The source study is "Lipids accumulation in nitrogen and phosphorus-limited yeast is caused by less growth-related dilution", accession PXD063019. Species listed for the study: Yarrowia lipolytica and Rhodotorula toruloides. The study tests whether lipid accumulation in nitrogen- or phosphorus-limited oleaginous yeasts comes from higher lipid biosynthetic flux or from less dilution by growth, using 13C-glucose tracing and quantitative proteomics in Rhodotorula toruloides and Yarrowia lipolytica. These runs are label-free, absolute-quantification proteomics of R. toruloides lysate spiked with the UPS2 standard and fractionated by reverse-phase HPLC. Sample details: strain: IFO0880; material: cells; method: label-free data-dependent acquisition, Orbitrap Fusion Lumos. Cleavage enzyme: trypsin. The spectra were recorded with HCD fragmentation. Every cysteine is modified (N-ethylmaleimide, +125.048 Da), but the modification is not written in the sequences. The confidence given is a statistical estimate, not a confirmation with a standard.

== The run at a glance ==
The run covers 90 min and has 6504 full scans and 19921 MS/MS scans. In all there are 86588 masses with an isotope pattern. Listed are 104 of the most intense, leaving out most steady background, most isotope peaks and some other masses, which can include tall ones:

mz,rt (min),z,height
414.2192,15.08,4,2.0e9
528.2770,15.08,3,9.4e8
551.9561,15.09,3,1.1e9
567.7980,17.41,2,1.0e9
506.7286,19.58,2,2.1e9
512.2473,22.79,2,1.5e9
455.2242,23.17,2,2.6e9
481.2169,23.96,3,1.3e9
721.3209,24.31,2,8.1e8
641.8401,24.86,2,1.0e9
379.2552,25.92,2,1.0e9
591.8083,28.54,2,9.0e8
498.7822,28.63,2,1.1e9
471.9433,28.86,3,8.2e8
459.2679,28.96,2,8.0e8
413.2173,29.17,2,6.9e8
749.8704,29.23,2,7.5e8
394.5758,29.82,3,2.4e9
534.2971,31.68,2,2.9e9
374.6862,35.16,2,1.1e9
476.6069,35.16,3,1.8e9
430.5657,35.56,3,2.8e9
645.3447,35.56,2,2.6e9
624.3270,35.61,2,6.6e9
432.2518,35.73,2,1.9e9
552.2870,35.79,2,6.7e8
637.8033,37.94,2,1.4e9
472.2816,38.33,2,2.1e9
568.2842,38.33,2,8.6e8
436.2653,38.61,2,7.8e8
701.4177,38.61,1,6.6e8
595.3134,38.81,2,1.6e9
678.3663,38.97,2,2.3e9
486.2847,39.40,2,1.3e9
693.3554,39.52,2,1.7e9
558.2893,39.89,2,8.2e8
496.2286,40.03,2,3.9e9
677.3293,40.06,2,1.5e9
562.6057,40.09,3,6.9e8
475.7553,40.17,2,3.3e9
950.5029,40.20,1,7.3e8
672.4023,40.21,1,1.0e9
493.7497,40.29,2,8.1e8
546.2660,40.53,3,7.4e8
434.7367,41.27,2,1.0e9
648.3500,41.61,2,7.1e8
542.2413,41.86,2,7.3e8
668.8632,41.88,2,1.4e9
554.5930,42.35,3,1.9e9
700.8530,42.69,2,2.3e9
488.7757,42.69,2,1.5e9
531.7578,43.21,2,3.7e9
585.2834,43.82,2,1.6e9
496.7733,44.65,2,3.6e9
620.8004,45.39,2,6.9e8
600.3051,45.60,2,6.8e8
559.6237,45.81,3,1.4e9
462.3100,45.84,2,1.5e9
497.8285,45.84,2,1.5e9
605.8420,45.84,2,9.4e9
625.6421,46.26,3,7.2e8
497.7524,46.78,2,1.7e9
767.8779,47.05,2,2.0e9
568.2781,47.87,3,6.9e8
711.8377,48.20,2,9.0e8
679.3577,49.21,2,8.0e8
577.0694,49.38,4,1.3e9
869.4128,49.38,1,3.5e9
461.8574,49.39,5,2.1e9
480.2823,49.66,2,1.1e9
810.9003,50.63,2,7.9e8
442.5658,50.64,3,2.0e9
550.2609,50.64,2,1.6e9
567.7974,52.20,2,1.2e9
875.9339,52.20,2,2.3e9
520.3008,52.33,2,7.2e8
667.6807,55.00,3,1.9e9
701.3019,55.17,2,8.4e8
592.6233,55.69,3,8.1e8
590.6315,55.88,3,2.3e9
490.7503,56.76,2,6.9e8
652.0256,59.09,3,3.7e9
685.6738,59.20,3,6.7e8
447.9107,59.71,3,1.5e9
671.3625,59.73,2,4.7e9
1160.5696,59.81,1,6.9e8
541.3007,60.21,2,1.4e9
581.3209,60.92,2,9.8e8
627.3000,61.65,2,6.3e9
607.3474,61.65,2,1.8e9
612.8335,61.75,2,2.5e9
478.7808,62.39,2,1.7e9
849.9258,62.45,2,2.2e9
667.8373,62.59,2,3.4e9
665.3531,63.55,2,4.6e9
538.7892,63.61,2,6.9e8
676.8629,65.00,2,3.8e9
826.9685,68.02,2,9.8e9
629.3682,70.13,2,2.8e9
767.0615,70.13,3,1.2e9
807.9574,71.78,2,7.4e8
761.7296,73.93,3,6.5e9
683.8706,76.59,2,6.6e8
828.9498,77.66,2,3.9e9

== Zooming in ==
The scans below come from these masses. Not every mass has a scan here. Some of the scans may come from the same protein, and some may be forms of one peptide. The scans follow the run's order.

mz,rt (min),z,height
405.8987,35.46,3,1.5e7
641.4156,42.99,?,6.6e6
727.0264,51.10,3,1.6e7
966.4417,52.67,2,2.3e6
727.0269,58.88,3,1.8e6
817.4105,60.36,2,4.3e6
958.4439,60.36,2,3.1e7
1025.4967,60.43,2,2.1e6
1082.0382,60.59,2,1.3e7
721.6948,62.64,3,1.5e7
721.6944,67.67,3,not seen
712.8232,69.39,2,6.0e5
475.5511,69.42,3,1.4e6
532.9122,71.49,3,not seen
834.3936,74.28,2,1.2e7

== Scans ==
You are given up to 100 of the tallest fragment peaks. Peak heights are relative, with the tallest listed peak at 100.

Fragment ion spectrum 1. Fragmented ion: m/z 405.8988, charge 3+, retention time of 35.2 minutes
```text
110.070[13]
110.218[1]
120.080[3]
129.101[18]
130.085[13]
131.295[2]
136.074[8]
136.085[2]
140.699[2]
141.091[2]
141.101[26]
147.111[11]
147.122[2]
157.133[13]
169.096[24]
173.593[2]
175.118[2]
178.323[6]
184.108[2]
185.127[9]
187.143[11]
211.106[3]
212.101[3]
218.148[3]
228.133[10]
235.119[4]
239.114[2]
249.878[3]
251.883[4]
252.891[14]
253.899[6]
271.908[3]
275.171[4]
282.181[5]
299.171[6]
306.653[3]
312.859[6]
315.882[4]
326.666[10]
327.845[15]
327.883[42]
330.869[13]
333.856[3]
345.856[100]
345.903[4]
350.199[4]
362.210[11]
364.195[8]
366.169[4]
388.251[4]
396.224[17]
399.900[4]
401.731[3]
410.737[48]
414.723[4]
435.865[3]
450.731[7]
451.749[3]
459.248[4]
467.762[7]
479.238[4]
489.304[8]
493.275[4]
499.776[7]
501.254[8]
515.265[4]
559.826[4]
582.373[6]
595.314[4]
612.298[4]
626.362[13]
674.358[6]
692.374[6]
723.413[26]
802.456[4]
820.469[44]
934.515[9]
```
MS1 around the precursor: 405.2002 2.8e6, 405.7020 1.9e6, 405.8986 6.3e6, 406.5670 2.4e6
Putative peptide: PALNPPHTLGAK (99%)
Peaks accounted for: 110.07 -> imm H, 129.10 -> y1-H2O, 130.09 -> y1-NH3, 141.10 -> a2, 147.11 -> y1, 157.13 -> int(AL-CO), 169.10 -> b2, 184.11 -> int(NP-CO), 185.13 -> int(AL), 212.10 -> int(NP), 218.15 -> y2, 228.13 -> int(LN), 235.12 -> int(PH), 239.11 -> int(HT), 275.17 -> y3, 282.18 -> b3, 299.17 -> int(ALN), 362.21 -> y7²⁺, 364.20 -> b7²⁺, 388.25 -> y4, 396.22 -> b4, 399.90 -> p-H2O³⁺, 401.73 -> y8-H2O²⁺, 410.74 -> y8²⁺, 414.72 -> b8²⁺, 459.25 -> y9-NH3²⁺, 467.76 -> y9²⁺, 489.30 -> y5, 493.28 -> b5, 499.78 -> b10²⁺, 559.83 -> y11²⁺, 626.36 -> y6, 723.41 -> y7, 802.46 -> y8-H2O, 820.47 -> y8, 934.52 -> y9

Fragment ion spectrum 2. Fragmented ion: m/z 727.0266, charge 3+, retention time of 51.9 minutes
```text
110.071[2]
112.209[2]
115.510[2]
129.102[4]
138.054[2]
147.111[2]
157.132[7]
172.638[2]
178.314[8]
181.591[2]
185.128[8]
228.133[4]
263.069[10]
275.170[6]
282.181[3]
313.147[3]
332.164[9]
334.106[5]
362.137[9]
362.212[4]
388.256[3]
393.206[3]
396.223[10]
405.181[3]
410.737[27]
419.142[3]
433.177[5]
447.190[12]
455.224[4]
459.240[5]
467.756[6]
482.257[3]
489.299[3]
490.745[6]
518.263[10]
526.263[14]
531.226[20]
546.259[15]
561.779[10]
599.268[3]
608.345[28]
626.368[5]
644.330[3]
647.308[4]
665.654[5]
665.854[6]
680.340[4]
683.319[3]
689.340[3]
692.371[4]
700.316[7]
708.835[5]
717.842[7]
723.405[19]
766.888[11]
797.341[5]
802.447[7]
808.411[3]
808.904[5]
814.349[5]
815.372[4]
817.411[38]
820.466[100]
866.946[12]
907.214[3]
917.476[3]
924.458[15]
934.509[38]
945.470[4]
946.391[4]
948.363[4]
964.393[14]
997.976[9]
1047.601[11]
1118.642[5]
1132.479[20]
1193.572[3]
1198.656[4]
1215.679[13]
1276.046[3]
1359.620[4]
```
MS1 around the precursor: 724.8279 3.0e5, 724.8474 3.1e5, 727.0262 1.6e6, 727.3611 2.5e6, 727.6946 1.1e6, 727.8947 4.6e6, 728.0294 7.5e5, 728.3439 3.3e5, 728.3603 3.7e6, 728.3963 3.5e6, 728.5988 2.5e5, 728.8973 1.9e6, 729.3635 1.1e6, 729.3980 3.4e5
Compared with scan 1, the neutral mass is about 963.38 Da heavier. Recurring here: scan 1's y5, y6, y7, y7²⁺, y8, y8²⁺, y9 and y9²⁺. Shifted by that mass: scan 1's b2 to 1132.48 (b11 here), b4 to 1359.62 (b13 here).
Putative peptide: LAM[Oxidation]DVTSDDPALNPPHTLGAK (99%)
Peaks accounted for: 110.07 -> imm H, 129.10 -> y1-H2O, 147.11 -> y1, 157.13 -> a2, 185.13 -> b2, 228.13 -> int(LN), 263.07 -> int(M[Oxidation]D), 275.17 -> y3, 282.18 -> int(PAL), 332.16 -> b3, 334.11 -> int(AM[Oxidation]D), 362.14 -> int(M[Oxidation]DV), 362.21 -> y7²⁺, 388.26 -> y4, 396.22 -> int(PALN), 410.74 -> y8²⁺, 419.14 -> int(TSDD), 433.18 -> int(AM[Oxidation]DV), 447.19 -> b4, 459.24 -> y9-NH3²⁺, 467.76 -> y9²⁺, 482.26 -> b5-CH4SO, 489.30 -> y5, 518.26 -> a5, 546.26 -> b5, 608.35 -> y12²⁺, 626.37 -> y6, 647.31 -> b6, 665.65 -> y19³⁺, 665.85 -> y13²⁺, 723.41 -> y7, 766.89 -> y15²⁺, 802.45 -> y8-H2O, 808.41 -> y16-H2O²⁺, 808.90 -> y16-NH3²⁺, 817.41 -> y16²⁺, 820.47 -> y8, 866.95 -> y17²⁺, 917.48 -> y9-NH3, 924.46 -> y18²⁺, 934.51 -> y9, 946.39 -> b9-H2O, 964.39 -> b9, 997.98 -> y19²⁺, 1047.60 -> y10, 1118.64 -> y11, 1132.48 -> b11, 1198.66 -> y12-NH3, 1215.68 -> y12, 1359.62 -> b13

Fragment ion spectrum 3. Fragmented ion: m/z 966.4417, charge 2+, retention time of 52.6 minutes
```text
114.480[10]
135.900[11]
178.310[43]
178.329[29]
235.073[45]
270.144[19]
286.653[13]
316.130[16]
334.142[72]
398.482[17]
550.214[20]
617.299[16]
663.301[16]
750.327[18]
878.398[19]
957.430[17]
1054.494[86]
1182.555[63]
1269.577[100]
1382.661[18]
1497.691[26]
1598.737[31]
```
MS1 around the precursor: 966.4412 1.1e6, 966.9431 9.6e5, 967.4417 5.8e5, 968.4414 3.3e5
Putative peptide: M[Oxidation]SVTDLSGAPHGPVDQYAA (90%)
Peaks accounted for: 235.07 -> b2, 270.14 -> b3-CH4SO, 316.13 -> b3-H2O, 334.14 -> b3, 550.21 -> b5, 663.30 -> b6, 750.33 -> b7, 878.40 -> b9, 957.43 -> y9, 1054.49 -> y10, 1182.56 -> y12, 1269.58 -> y13, 1382.66 -> y14, 1497.69 -> y15, 1598.74 -> y16

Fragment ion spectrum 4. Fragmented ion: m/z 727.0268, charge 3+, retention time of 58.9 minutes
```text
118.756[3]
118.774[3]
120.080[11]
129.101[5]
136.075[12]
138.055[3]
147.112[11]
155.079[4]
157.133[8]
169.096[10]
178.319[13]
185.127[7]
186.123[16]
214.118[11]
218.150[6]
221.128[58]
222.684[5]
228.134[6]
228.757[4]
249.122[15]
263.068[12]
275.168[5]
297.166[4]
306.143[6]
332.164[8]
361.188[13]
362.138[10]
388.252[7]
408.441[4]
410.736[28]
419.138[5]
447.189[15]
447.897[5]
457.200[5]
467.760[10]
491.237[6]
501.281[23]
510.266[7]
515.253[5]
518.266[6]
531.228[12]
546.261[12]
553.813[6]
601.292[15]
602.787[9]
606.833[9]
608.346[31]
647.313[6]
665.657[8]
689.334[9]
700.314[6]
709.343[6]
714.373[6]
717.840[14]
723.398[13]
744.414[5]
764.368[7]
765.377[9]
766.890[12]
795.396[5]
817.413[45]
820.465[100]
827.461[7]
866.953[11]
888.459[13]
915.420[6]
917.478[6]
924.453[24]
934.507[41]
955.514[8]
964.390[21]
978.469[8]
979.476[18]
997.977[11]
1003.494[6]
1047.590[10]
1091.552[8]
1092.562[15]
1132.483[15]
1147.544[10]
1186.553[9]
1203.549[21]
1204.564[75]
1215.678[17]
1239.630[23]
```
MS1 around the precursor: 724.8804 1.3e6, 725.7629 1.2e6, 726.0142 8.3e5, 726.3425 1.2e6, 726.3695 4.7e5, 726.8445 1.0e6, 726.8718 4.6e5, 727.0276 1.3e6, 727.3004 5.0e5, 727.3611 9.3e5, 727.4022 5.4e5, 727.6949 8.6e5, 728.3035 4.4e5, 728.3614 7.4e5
Same precursor as scan 2, but 7 min later. Shared peaks include that scan's y12, y12²⁺, y15²⁺, y16²⁺, y17²⁺, y18²⁺, y19²⁺ and y19³⁺.
Putative peptide: LAM[Oxidation]DVTSDDPALNPPHTLGAK (99%)
Peaks accounted for: 129.10 -> y1-H2O, 147.11 -> y1, 157.13 -> a2, 169.10 -> int(PA), 185.13 -> b2, 218.15 -> y2, 228.13 -> int(LN), 263.07 -> int(M[Oxidation]D), 275.17 -> y3, 332.16 -> b3, 362.14 -> int(M[Oxidation]DV), 388.25 -> y4, 410.74 -> y8²⁺, 419.14 -> int(TSDD), 447.19 -> b4, 467.76 -> y9²⁺, 518.27 -> a5, 546.26 -> b5, 608.35 -> y12²⁺, 647.31 -> b6, 665.66 -> y19³⁺, 689.33 -> y20³⁺, 714.37 -> y14-H2O²⁺, 766.89 -> y15²⁺, 817.41 -> y16²⁺, 820.47 -> y8, 866.95 -> y17²⁺, 917.48 -> y9-NH3, 924.45 -> y18²⁺, 934.51 -> y9, 964.39 -> b9, 997.98 -> y19²⁺, 1047.59 -> y10, 1132.48 -> b11, 1215.68 -> y12

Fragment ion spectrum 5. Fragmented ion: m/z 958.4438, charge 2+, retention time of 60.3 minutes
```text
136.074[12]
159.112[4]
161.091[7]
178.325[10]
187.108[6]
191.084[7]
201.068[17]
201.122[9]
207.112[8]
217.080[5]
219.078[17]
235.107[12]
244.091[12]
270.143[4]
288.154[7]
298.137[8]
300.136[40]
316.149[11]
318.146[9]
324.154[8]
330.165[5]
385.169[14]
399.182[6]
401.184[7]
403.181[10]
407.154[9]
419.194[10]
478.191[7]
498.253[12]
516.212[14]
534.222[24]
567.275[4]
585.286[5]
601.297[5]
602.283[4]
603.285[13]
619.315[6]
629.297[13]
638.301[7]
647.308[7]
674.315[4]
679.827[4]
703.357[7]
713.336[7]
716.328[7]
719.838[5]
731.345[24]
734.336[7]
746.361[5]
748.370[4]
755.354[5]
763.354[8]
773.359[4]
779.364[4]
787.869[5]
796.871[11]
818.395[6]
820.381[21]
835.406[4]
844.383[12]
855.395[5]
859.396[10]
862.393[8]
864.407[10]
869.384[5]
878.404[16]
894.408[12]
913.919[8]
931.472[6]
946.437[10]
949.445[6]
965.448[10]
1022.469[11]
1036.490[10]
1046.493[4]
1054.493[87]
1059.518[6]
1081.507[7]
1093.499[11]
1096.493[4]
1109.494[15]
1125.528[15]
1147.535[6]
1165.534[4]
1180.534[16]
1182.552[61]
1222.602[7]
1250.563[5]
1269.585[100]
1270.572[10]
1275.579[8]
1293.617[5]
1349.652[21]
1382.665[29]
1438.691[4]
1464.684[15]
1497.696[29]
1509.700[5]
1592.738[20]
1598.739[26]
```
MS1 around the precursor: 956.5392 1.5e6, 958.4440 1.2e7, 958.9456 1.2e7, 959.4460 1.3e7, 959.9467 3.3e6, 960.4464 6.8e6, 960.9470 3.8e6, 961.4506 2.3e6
Compared with scan 3, this peptide measures about 16.00 Da lighter. Shared peaks include scan 3's y10, y12, y13, y14, y15 and y16. Moved by the same mass: scan 3's b2 to 219.08, b3 to 318.15, b5 to 534.22, b6 to 647.31, b7 to 734.34.
Putative peptide: MSVTDLSGAPHGPVDQYAA (99%)
Peaks accounted for: 136.07 -> imm Y, 159.11 -> int(SV-CO), 161.09 -> y2, 187.11 -> int(SV), 191.08 -> a2, 201.07 -> b2-H2O, 201.12 -> int(VT), 207.11 -> int(YA-CO), 217.08 -> int(TD), 219.08 -> b2, 235.11 -> int(YA), 244.09 -> int(DQ), 270.14 -> int(SVT-H2O), 288.15 -> int(SVT), 298.14 -> int(VTD-H2O), 300.14 -> b3-H2O, 316.15 -> int(VTD), 318.15 -> b3, 324.15 -> y3, 330.17 -> int(TDL), 401.18 -> b4-H2O, 403.18 -> int(SVTD), 407.15 -> int(DQY), 419.19 -> b4, 478.19 -> int(DQYA), 516.21 -> b5-H2O, 534.22 -> b5, 603.29 -> int(PHGPVD), 629.30 -> b6-H2O, 647.31 -> b6, 674.32 -> int(PVDQYA), 716.33 -> b7-H2O, 734.34 -> b7, 763.35 -> y7, 773.36 -> b8-H2O, 787.87 -> b16-H2O²⁺, 796.87 -> b16²⁺, 820.38 -> y8, 844.38 -> b9-H2O, 862.39 -> b9, 869.38 -> b17-H2O²⁺, 878.40 -> b17²⁺, 913.92 -> b18²⁺, 949.45 -> p-H2O²⁺, 1036.49 -> y10-H2O, 1054.49 -> y10, 1096.49 -> b11, 1125.53 -> y11, 1165.53 -> y12-NH3, 1182.55 -> y12, 1250.56 -> b13, 1269.59 -> y13, 1349.65 -> b14, 1382.67 -> y14, 1464.68 -> b15, 1497.70 -> y15, 1592.74 -> b16, 1598.74 -> y16

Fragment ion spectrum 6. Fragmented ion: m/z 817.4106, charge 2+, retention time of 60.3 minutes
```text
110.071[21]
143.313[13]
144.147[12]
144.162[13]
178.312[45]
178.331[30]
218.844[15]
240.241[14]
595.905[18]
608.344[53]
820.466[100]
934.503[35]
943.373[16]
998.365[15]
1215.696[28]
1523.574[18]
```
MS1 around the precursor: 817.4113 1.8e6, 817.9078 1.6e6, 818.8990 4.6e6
Compared with scan 2, this peptide measures about 545.25 Da lighter. Shared peaks include that scan's y8, y9, y12 and y12²⁺.
Putative peptide: TSDDPALNPPHTLGAK (60%); alternatively something unlisted (40%)
Peaks accounted for: 110.07 -> imm H, 608.34 -> y12²⁺, 820.47 -> y8, 934.50 -> y9, 1215.70 -> y12

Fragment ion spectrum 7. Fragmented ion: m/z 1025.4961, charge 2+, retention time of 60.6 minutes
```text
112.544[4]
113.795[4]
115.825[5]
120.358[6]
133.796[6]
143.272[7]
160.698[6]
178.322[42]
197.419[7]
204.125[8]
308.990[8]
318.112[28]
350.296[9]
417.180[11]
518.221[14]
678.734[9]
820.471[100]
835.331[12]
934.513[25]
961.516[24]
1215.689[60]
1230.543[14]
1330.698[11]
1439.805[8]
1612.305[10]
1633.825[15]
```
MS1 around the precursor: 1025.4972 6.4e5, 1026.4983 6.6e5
Relative to scan 1, the neutral mass is about 834.30 Da heavier. Shared peaks include scan 1's y8 and y9. Shifted by that mass: scan 1's b4 to 1230.54 (b12 here).
Putative peptide: AMDVTSDDPALNPPHTLGAK (90%)
Peaks accounted for: 318.11 -> b3, 417.18 -> b4, 820.47 -> y8, 934.51 -> y9, 1215.69 -> y12, 1230.54 -> b12, 1633.83 -> y16

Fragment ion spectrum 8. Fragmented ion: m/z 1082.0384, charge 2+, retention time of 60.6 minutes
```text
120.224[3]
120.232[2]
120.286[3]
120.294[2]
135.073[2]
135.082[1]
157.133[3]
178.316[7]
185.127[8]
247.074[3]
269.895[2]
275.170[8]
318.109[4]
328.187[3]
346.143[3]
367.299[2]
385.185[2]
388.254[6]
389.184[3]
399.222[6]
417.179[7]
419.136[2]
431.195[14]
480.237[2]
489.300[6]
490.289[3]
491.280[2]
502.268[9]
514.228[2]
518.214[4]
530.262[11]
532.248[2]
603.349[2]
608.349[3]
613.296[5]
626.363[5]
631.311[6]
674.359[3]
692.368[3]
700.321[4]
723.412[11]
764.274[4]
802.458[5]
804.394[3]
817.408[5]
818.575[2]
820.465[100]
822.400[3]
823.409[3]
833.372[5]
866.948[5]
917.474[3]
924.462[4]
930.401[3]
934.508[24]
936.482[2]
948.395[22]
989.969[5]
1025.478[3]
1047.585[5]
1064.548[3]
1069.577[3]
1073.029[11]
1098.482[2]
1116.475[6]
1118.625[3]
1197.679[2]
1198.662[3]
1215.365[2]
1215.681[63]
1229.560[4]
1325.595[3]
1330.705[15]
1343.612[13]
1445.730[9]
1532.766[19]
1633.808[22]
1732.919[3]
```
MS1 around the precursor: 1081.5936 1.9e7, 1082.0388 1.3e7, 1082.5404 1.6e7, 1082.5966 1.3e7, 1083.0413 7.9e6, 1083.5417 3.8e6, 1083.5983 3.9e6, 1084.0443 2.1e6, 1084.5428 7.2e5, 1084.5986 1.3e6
Relative to scan 2, this peptide measures about 16.00 Da lighter. Shared peaks include that scan's y9, y10, y11, y12, y12²⁺, y16²⁺, y17²⁺ and y18²⁺. Moved by the same mass: scan 2's b4 to 431.20, b5 to 530.26, b6 to 631.31, b9 to 948.40, b11 to 1116.48.
Putative peptide: LAMDVTSDDPALNPPHTLGAK (99%)
Peaks accounted for: 157.13 -> a2, 185.13 -> b2, 247.07 -> int(MD), 275.17 -> y3, 318.11 -> int(AMD), 346.14 -> int(MDV), 388.25 -> y4, 417.18 -> int(AMDV), 419.14 -> int(TSDD), 431.20 -> b4, 489.30 -> y5, 502.27 -> a5, 530.26 -> b5, 608.35 -> y12²⁺, 613.30 -> b6-H2O, 626.36 -> y6, 631.31 -> b6, 700.32 -> b7-H2O, 723.41 -> y7, 802.46 -> y8-H2O, 817.41 -> y16²⁺, 820.47 -> y8, 833.37 -> b8, 866.95 -> y17²⁺, 917.47 -> y9-NH3, 924.46 -> y18²⁺, 930.40 -> b9-H2O, 934.51 -> y9, 948.40 -> b9, 989.97 -> y19²⁺, 1047.59 -> y10, 1073.03 -> p-H2O²⁺, 1098.48 -> b11-H2O, 1116.48 -> b11, 1118.63 -> y11, 1197.68 -> y12-H2O, 1198.66 -> y12-NH3, 1215.68 -> y12, 1229.56 -> b12, 1325.60 -> b13-H2O, 1330.71 -> y13, 1343.61 -> b13, 1445.73 -> y14, 1532.77 -> y15, 1633.81 -> y16

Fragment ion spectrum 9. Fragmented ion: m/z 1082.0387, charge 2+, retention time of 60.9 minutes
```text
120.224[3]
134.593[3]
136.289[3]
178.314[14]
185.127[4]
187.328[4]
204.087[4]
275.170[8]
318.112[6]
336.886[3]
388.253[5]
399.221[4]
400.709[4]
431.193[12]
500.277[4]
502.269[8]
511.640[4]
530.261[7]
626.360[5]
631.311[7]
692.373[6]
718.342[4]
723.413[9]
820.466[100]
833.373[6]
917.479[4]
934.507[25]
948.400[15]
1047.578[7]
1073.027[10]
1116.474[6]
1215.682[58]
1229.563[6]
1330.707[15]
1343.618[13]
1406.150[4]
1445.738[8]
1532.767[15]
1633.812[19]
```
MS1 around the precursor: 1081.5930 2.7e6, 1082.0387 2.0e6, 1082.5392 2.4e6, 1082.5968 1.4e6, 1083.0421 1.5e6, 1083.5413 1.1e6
The same precursor as scan 8 and at about the same time. Shared peaks include that scan's y8, y9, y10, y12, y13, y14, y15 and y16.
Putative peptide: LAMDVTSDDPALNPPHTLGAK (99%)
Peaks accounted for: 185.13 -> b2, 275.17 -> y3, 318.11 -> int(AMD), 388.25 -> y4, 431.19 -> b4, 502.27 -> a5, 530.26 -> b5, 626.36 -> y6, 631.31 -> b6, 718.34 -> b7, 723.41 -> y7, 820.47 -> y8, 833.37 -> b8, 917.48 -> y9-NH3, 934.51 -> y9, 948.40 -> b9, 1047.58 -> y10, 1073.03 -> p-H2O²⁺, 1116.47 -> b11, 1215.68 -> y12, 1229.56 -> b12, 1330.71 -> y13, 1343.62 -> b13, 1445.74 -> y14, 1532.77 -> y15, 1633.81 -> y16

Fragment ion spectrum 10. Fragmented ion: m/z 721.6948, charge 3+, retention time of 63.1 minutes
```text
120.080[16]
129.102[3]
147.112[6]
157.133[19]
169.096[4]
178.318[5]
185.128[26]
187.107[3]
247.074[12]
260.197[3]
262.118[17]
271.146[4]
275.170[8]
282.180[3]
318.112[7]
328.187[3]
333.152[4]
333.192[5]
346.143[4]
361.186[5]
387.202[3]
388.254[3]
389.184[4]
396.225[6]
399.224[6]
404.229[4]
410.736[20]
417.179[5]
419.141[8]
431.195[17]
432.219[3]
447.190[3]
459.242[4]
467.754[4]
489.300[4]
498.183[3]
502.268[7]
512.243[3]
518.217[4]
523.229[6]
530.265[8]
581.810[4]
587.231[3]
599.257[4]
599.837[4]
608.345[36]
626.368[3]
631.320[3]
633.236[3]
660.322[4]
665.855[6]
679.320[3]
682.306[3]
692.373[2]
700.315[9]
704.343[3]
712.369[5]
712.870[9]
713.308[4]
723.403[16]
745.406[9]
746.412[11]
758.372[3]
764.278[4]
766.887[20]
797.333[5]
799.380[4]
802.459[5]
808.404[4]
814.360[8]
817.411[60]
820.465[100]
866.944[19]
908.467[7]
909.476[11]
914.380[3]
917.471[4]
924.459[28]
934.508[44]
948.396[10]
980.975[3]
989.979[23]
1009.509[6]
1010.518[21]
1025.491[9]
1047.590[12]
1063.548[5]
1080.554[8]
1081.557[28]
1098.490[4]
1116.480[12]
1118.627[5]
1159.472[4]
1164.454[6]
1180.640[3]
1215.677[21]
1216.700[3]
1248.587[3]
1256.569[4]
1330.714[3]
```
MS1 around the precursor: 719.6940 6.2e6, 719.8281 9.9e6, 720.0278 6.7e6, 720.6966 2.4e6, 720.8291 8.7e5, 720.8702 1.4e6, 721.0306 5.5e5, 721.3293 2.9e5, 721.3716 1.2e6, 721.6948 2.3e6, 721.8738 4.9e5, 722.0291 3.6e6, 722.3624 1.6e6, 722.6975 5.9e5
Same neutral mass as scan 9, in a different charge state, but 2 min later. Shared peaks include scan 9's b11, y3, y4, y8, y9, y10, y12 and y13.
Putative peptide: LAMDVTSDDPALNPPHTLGAK (99%)
Peaks accounted for: 129.10 -> y1-H2O, 147.11 -> y1, 157.13 -> a2, 169.10 -> int(PA), 185.13 -> b2, 247.07 -> int(MD), 275.17 -> y3, 282.18 -> int(PAL), 318.11 -> int(AMD), 346.14 -> int(MDV), 388.25 -> y4, 396.23 -> int(PALN), 410.74 -> y8²⁺, 417.18 -> int(AMDV), 419.14 -> int(TSDD), 431.20 -> b4, 447.19 -> int(MDVT), 459.24 -> y9-NH3²⁺, 467.75 -> y9²⁺, 489.30 -> y5, 502.27 -> a5, 530.27 -> b5, 599.84 -> y12-NH3²⁺, 608.35 -> y12²⁺, 660.32 -> y19³⁺, 665.86 -> y13²⁺, 758.37 -> y15-NH3²⁺, 766.89 -> y15²⁺, 802.46 -> y8-H2O, 808.40 -> y16-H2O²⁺, 817.41 -> y16²⁺, 820.47 -> y8, 866.94 -> y17²⁺, 924.46 -> y18²⁺, 934.51 -> y9, 948.40 -> b9, 980.98 -> y19-H2O²⁺, 989.98 -> y19²⁺, 1025.49 -> y20²⁺, 1047.59 -> y10, 1116.48 -> b11, 1118.63 -> y11, 1215.68 -> y12, 1330.71 -> y13
Apparently also in the isolation window: GGFVATYGEGELLK, charge 2, m/z 720.87; its peaks: 260.20 -> y2, 262.12 -> b3, 361.19 -> b4, 745.41 -> y7, 908.47 -> y8, 1080.55 -> y10

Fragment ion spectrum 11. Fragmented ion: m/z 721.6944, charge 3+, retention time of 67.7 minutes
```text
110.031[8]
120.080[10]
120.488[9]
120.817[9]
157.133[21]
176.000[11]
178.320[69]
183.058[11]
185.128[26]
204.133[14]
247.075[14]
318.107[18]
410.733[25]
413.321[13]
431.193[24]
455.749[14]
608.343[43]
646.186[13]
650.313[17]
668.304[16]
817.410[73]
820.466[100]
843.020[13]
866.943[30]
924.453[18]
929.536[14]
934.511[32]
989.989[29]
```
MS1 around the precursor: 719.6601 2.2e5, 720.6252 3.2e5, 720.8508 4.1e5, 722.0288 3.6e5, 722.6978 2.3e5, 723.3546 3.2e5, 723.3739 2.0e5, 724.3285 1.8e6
Same neutral mass as scan 8, at another charge, but 7 min later. The peaks in common include that scan's b4, y8, y9, y12²⁺, y16²⁺, y17²⁺, y18²⁺ and y19²⁺.
Putative peptide: LAMDVTSDDPALNPPHTLGAK (90%)
Peaks accounted for: 157.13 -> a2, 185.13 -> b2, 247.08 -> int(MD), 410.73 -> y8²⁺, 431.19 -> b4, 608.34 -> y12²⁺, 817.41 -> y16²⁺, 820.47 -> y8, 866.94 -> y17²⁺, 924.45 -> y18²⁺, 934.51 -> y9, 989.99 -> y19²⁺

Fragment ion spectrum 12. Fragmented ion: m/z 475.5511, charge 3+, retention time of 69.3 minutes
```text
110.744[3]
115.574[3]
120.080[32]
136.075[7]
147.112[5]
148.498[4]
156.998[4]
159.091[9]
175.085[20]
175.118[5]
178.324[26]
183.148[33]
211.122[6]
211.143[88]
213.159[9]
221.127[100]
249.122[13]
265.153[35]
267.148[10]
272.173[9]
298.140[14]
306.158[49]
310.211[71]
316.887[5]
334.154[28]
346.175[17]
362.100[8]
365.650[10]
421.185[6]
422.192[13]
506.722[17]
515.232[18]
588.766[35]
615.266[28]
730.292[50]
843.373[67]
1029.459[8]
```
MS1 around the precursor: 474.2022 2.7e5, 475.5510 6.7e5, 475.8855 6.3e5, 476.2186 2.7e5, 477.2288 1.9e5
Putative peptide: TFFWIDGHDMR (99%)
Peaks accounted for: 120.08 -> imm F, 159.09 -> imm W, 175.12 -> y1, 221.13 -> a2, 249.12 -> b2, 306.16 -> y2, 334.15 -> int(FW), 365.65 -> y6²⁺, 421.19 -> y3, 422.19 -> y7²⁺, 506.72 -> y8-NH3²⁺, 515.23 -> y8²⁺, 588.77 -> y9²⁺, 615.27 -> y5, 730.29 -> y6, 843.37 -> y7, 1029.46 -> y8

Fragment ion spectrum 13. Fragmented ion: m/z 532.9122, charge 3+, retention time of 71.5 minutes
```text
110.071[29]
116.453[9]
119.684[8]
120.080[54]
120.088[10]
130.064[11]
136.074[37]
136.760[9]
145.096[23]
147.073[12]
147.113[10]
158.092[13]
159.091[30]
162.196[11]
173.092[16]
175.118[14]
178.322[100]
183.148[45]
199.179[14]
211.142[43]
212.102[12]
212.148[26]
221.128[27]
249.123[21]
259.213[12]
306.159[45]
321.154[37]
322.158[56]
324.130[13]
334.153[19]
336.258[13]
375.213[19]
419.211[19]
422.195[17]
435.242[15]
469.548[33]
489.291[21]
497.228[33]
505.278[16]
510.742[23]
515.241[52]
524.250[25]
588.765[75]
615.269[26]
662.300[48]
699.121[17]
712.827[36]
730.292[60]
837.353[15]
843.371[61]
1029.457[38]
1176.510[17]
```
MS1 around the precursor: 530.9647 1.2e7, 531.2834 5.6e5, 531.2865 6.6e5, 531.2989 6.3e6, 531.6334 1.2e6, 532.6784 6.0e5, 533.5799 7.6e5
Against scan 12, the neutral mass is about 172.08 Da heavier. The peaks in common include scan 12's y1, y2, y5, y6, y7, y7²⁺, y8 and y9²⁺.
Putative peptide: ATTFFWIDGHDMR (99%)
Peaks accounted for: 110.07 -> imm H, 120.08 -> imm F, 145.10 -> a2, 158.09 -> y1-NH3, 159.09 -> imm W, 173.09 -> b2, 175.12 -> y1, 221.13 -> int(TF-CO), 249.12 -> int(TF), 306.16 -> y2, 334.15 -> int(FW), 422.20 -> y7²⁺, 588.77 -> y9²⁺, 615.27 -> y5, 662.30 -> y10²⁺, 712.83 -> y11²⁺, 730.29 -> y6, 843.37 -> y7, 1029.46 -> y8, 1176.51 -> y9

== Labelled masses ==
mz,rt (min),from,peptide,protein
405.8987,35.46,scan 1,PALNPPHTLGAK,Laccase (A0A2T0A206)
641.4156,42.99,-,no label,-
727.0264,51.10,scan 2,LAM[Oxidation]DVTSDDPALNPPHTLGAK,Laccase (A0A2T0A206)
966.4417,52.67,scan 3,M[Oxidation]SVTDLSGAPHGPVDQYAA,Laccase (A0A2T0A206)
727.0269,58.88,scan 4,LAM[Oxidation]DVTSDDPALNPPHTLGAK,Laccase (A0A2T0A206)
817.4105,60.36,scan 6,TSDDPALNPPHTLGAK (uncertain),"Laccase (A0A2T0A206), if the peptide is right"
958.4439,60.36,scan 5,MSVTDLSGAPHGPVDQYAA,Laccase (A0A2T0A206)
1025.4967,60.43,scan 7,AMDVTSDDPALNPPHTLGAK,Laccase (A0A2T0A206)
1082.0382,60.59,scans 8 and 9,LAMDVTSDDPALNPPHTLGAK,Laccase (A0A2T0A206)
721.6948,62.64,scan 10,LAMDVTSDDPALNPPHTLGAK,Laccase (A0A2T0A206)
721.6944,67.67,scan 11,LAMDVTSDDPALNPPHTLGAK,Laccase (A0A2T0A206)
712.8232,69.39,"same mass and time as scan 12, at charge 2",TFFWIDGHDMR,Laccase (A0A2T0A206)
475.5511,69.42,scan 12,TFFWIDGHDMR,Laccase (A0A2T0A206)
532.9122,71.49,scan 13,ATTFFWIDGHDMR,Laccase (A0A2T0A206)
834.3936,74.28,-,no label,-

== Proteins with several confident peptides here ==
- Scans 1, 2, 3, 4, 5, 7, 8, 9, 10, 11, 12 and 13: 6 peptides of Laccase (AAT19DRAFT_9364, A0A2T0A206). These scans cover residues 232-244, 438-458 and 540-558 of its 633 residues. Scan 6 may belong here too.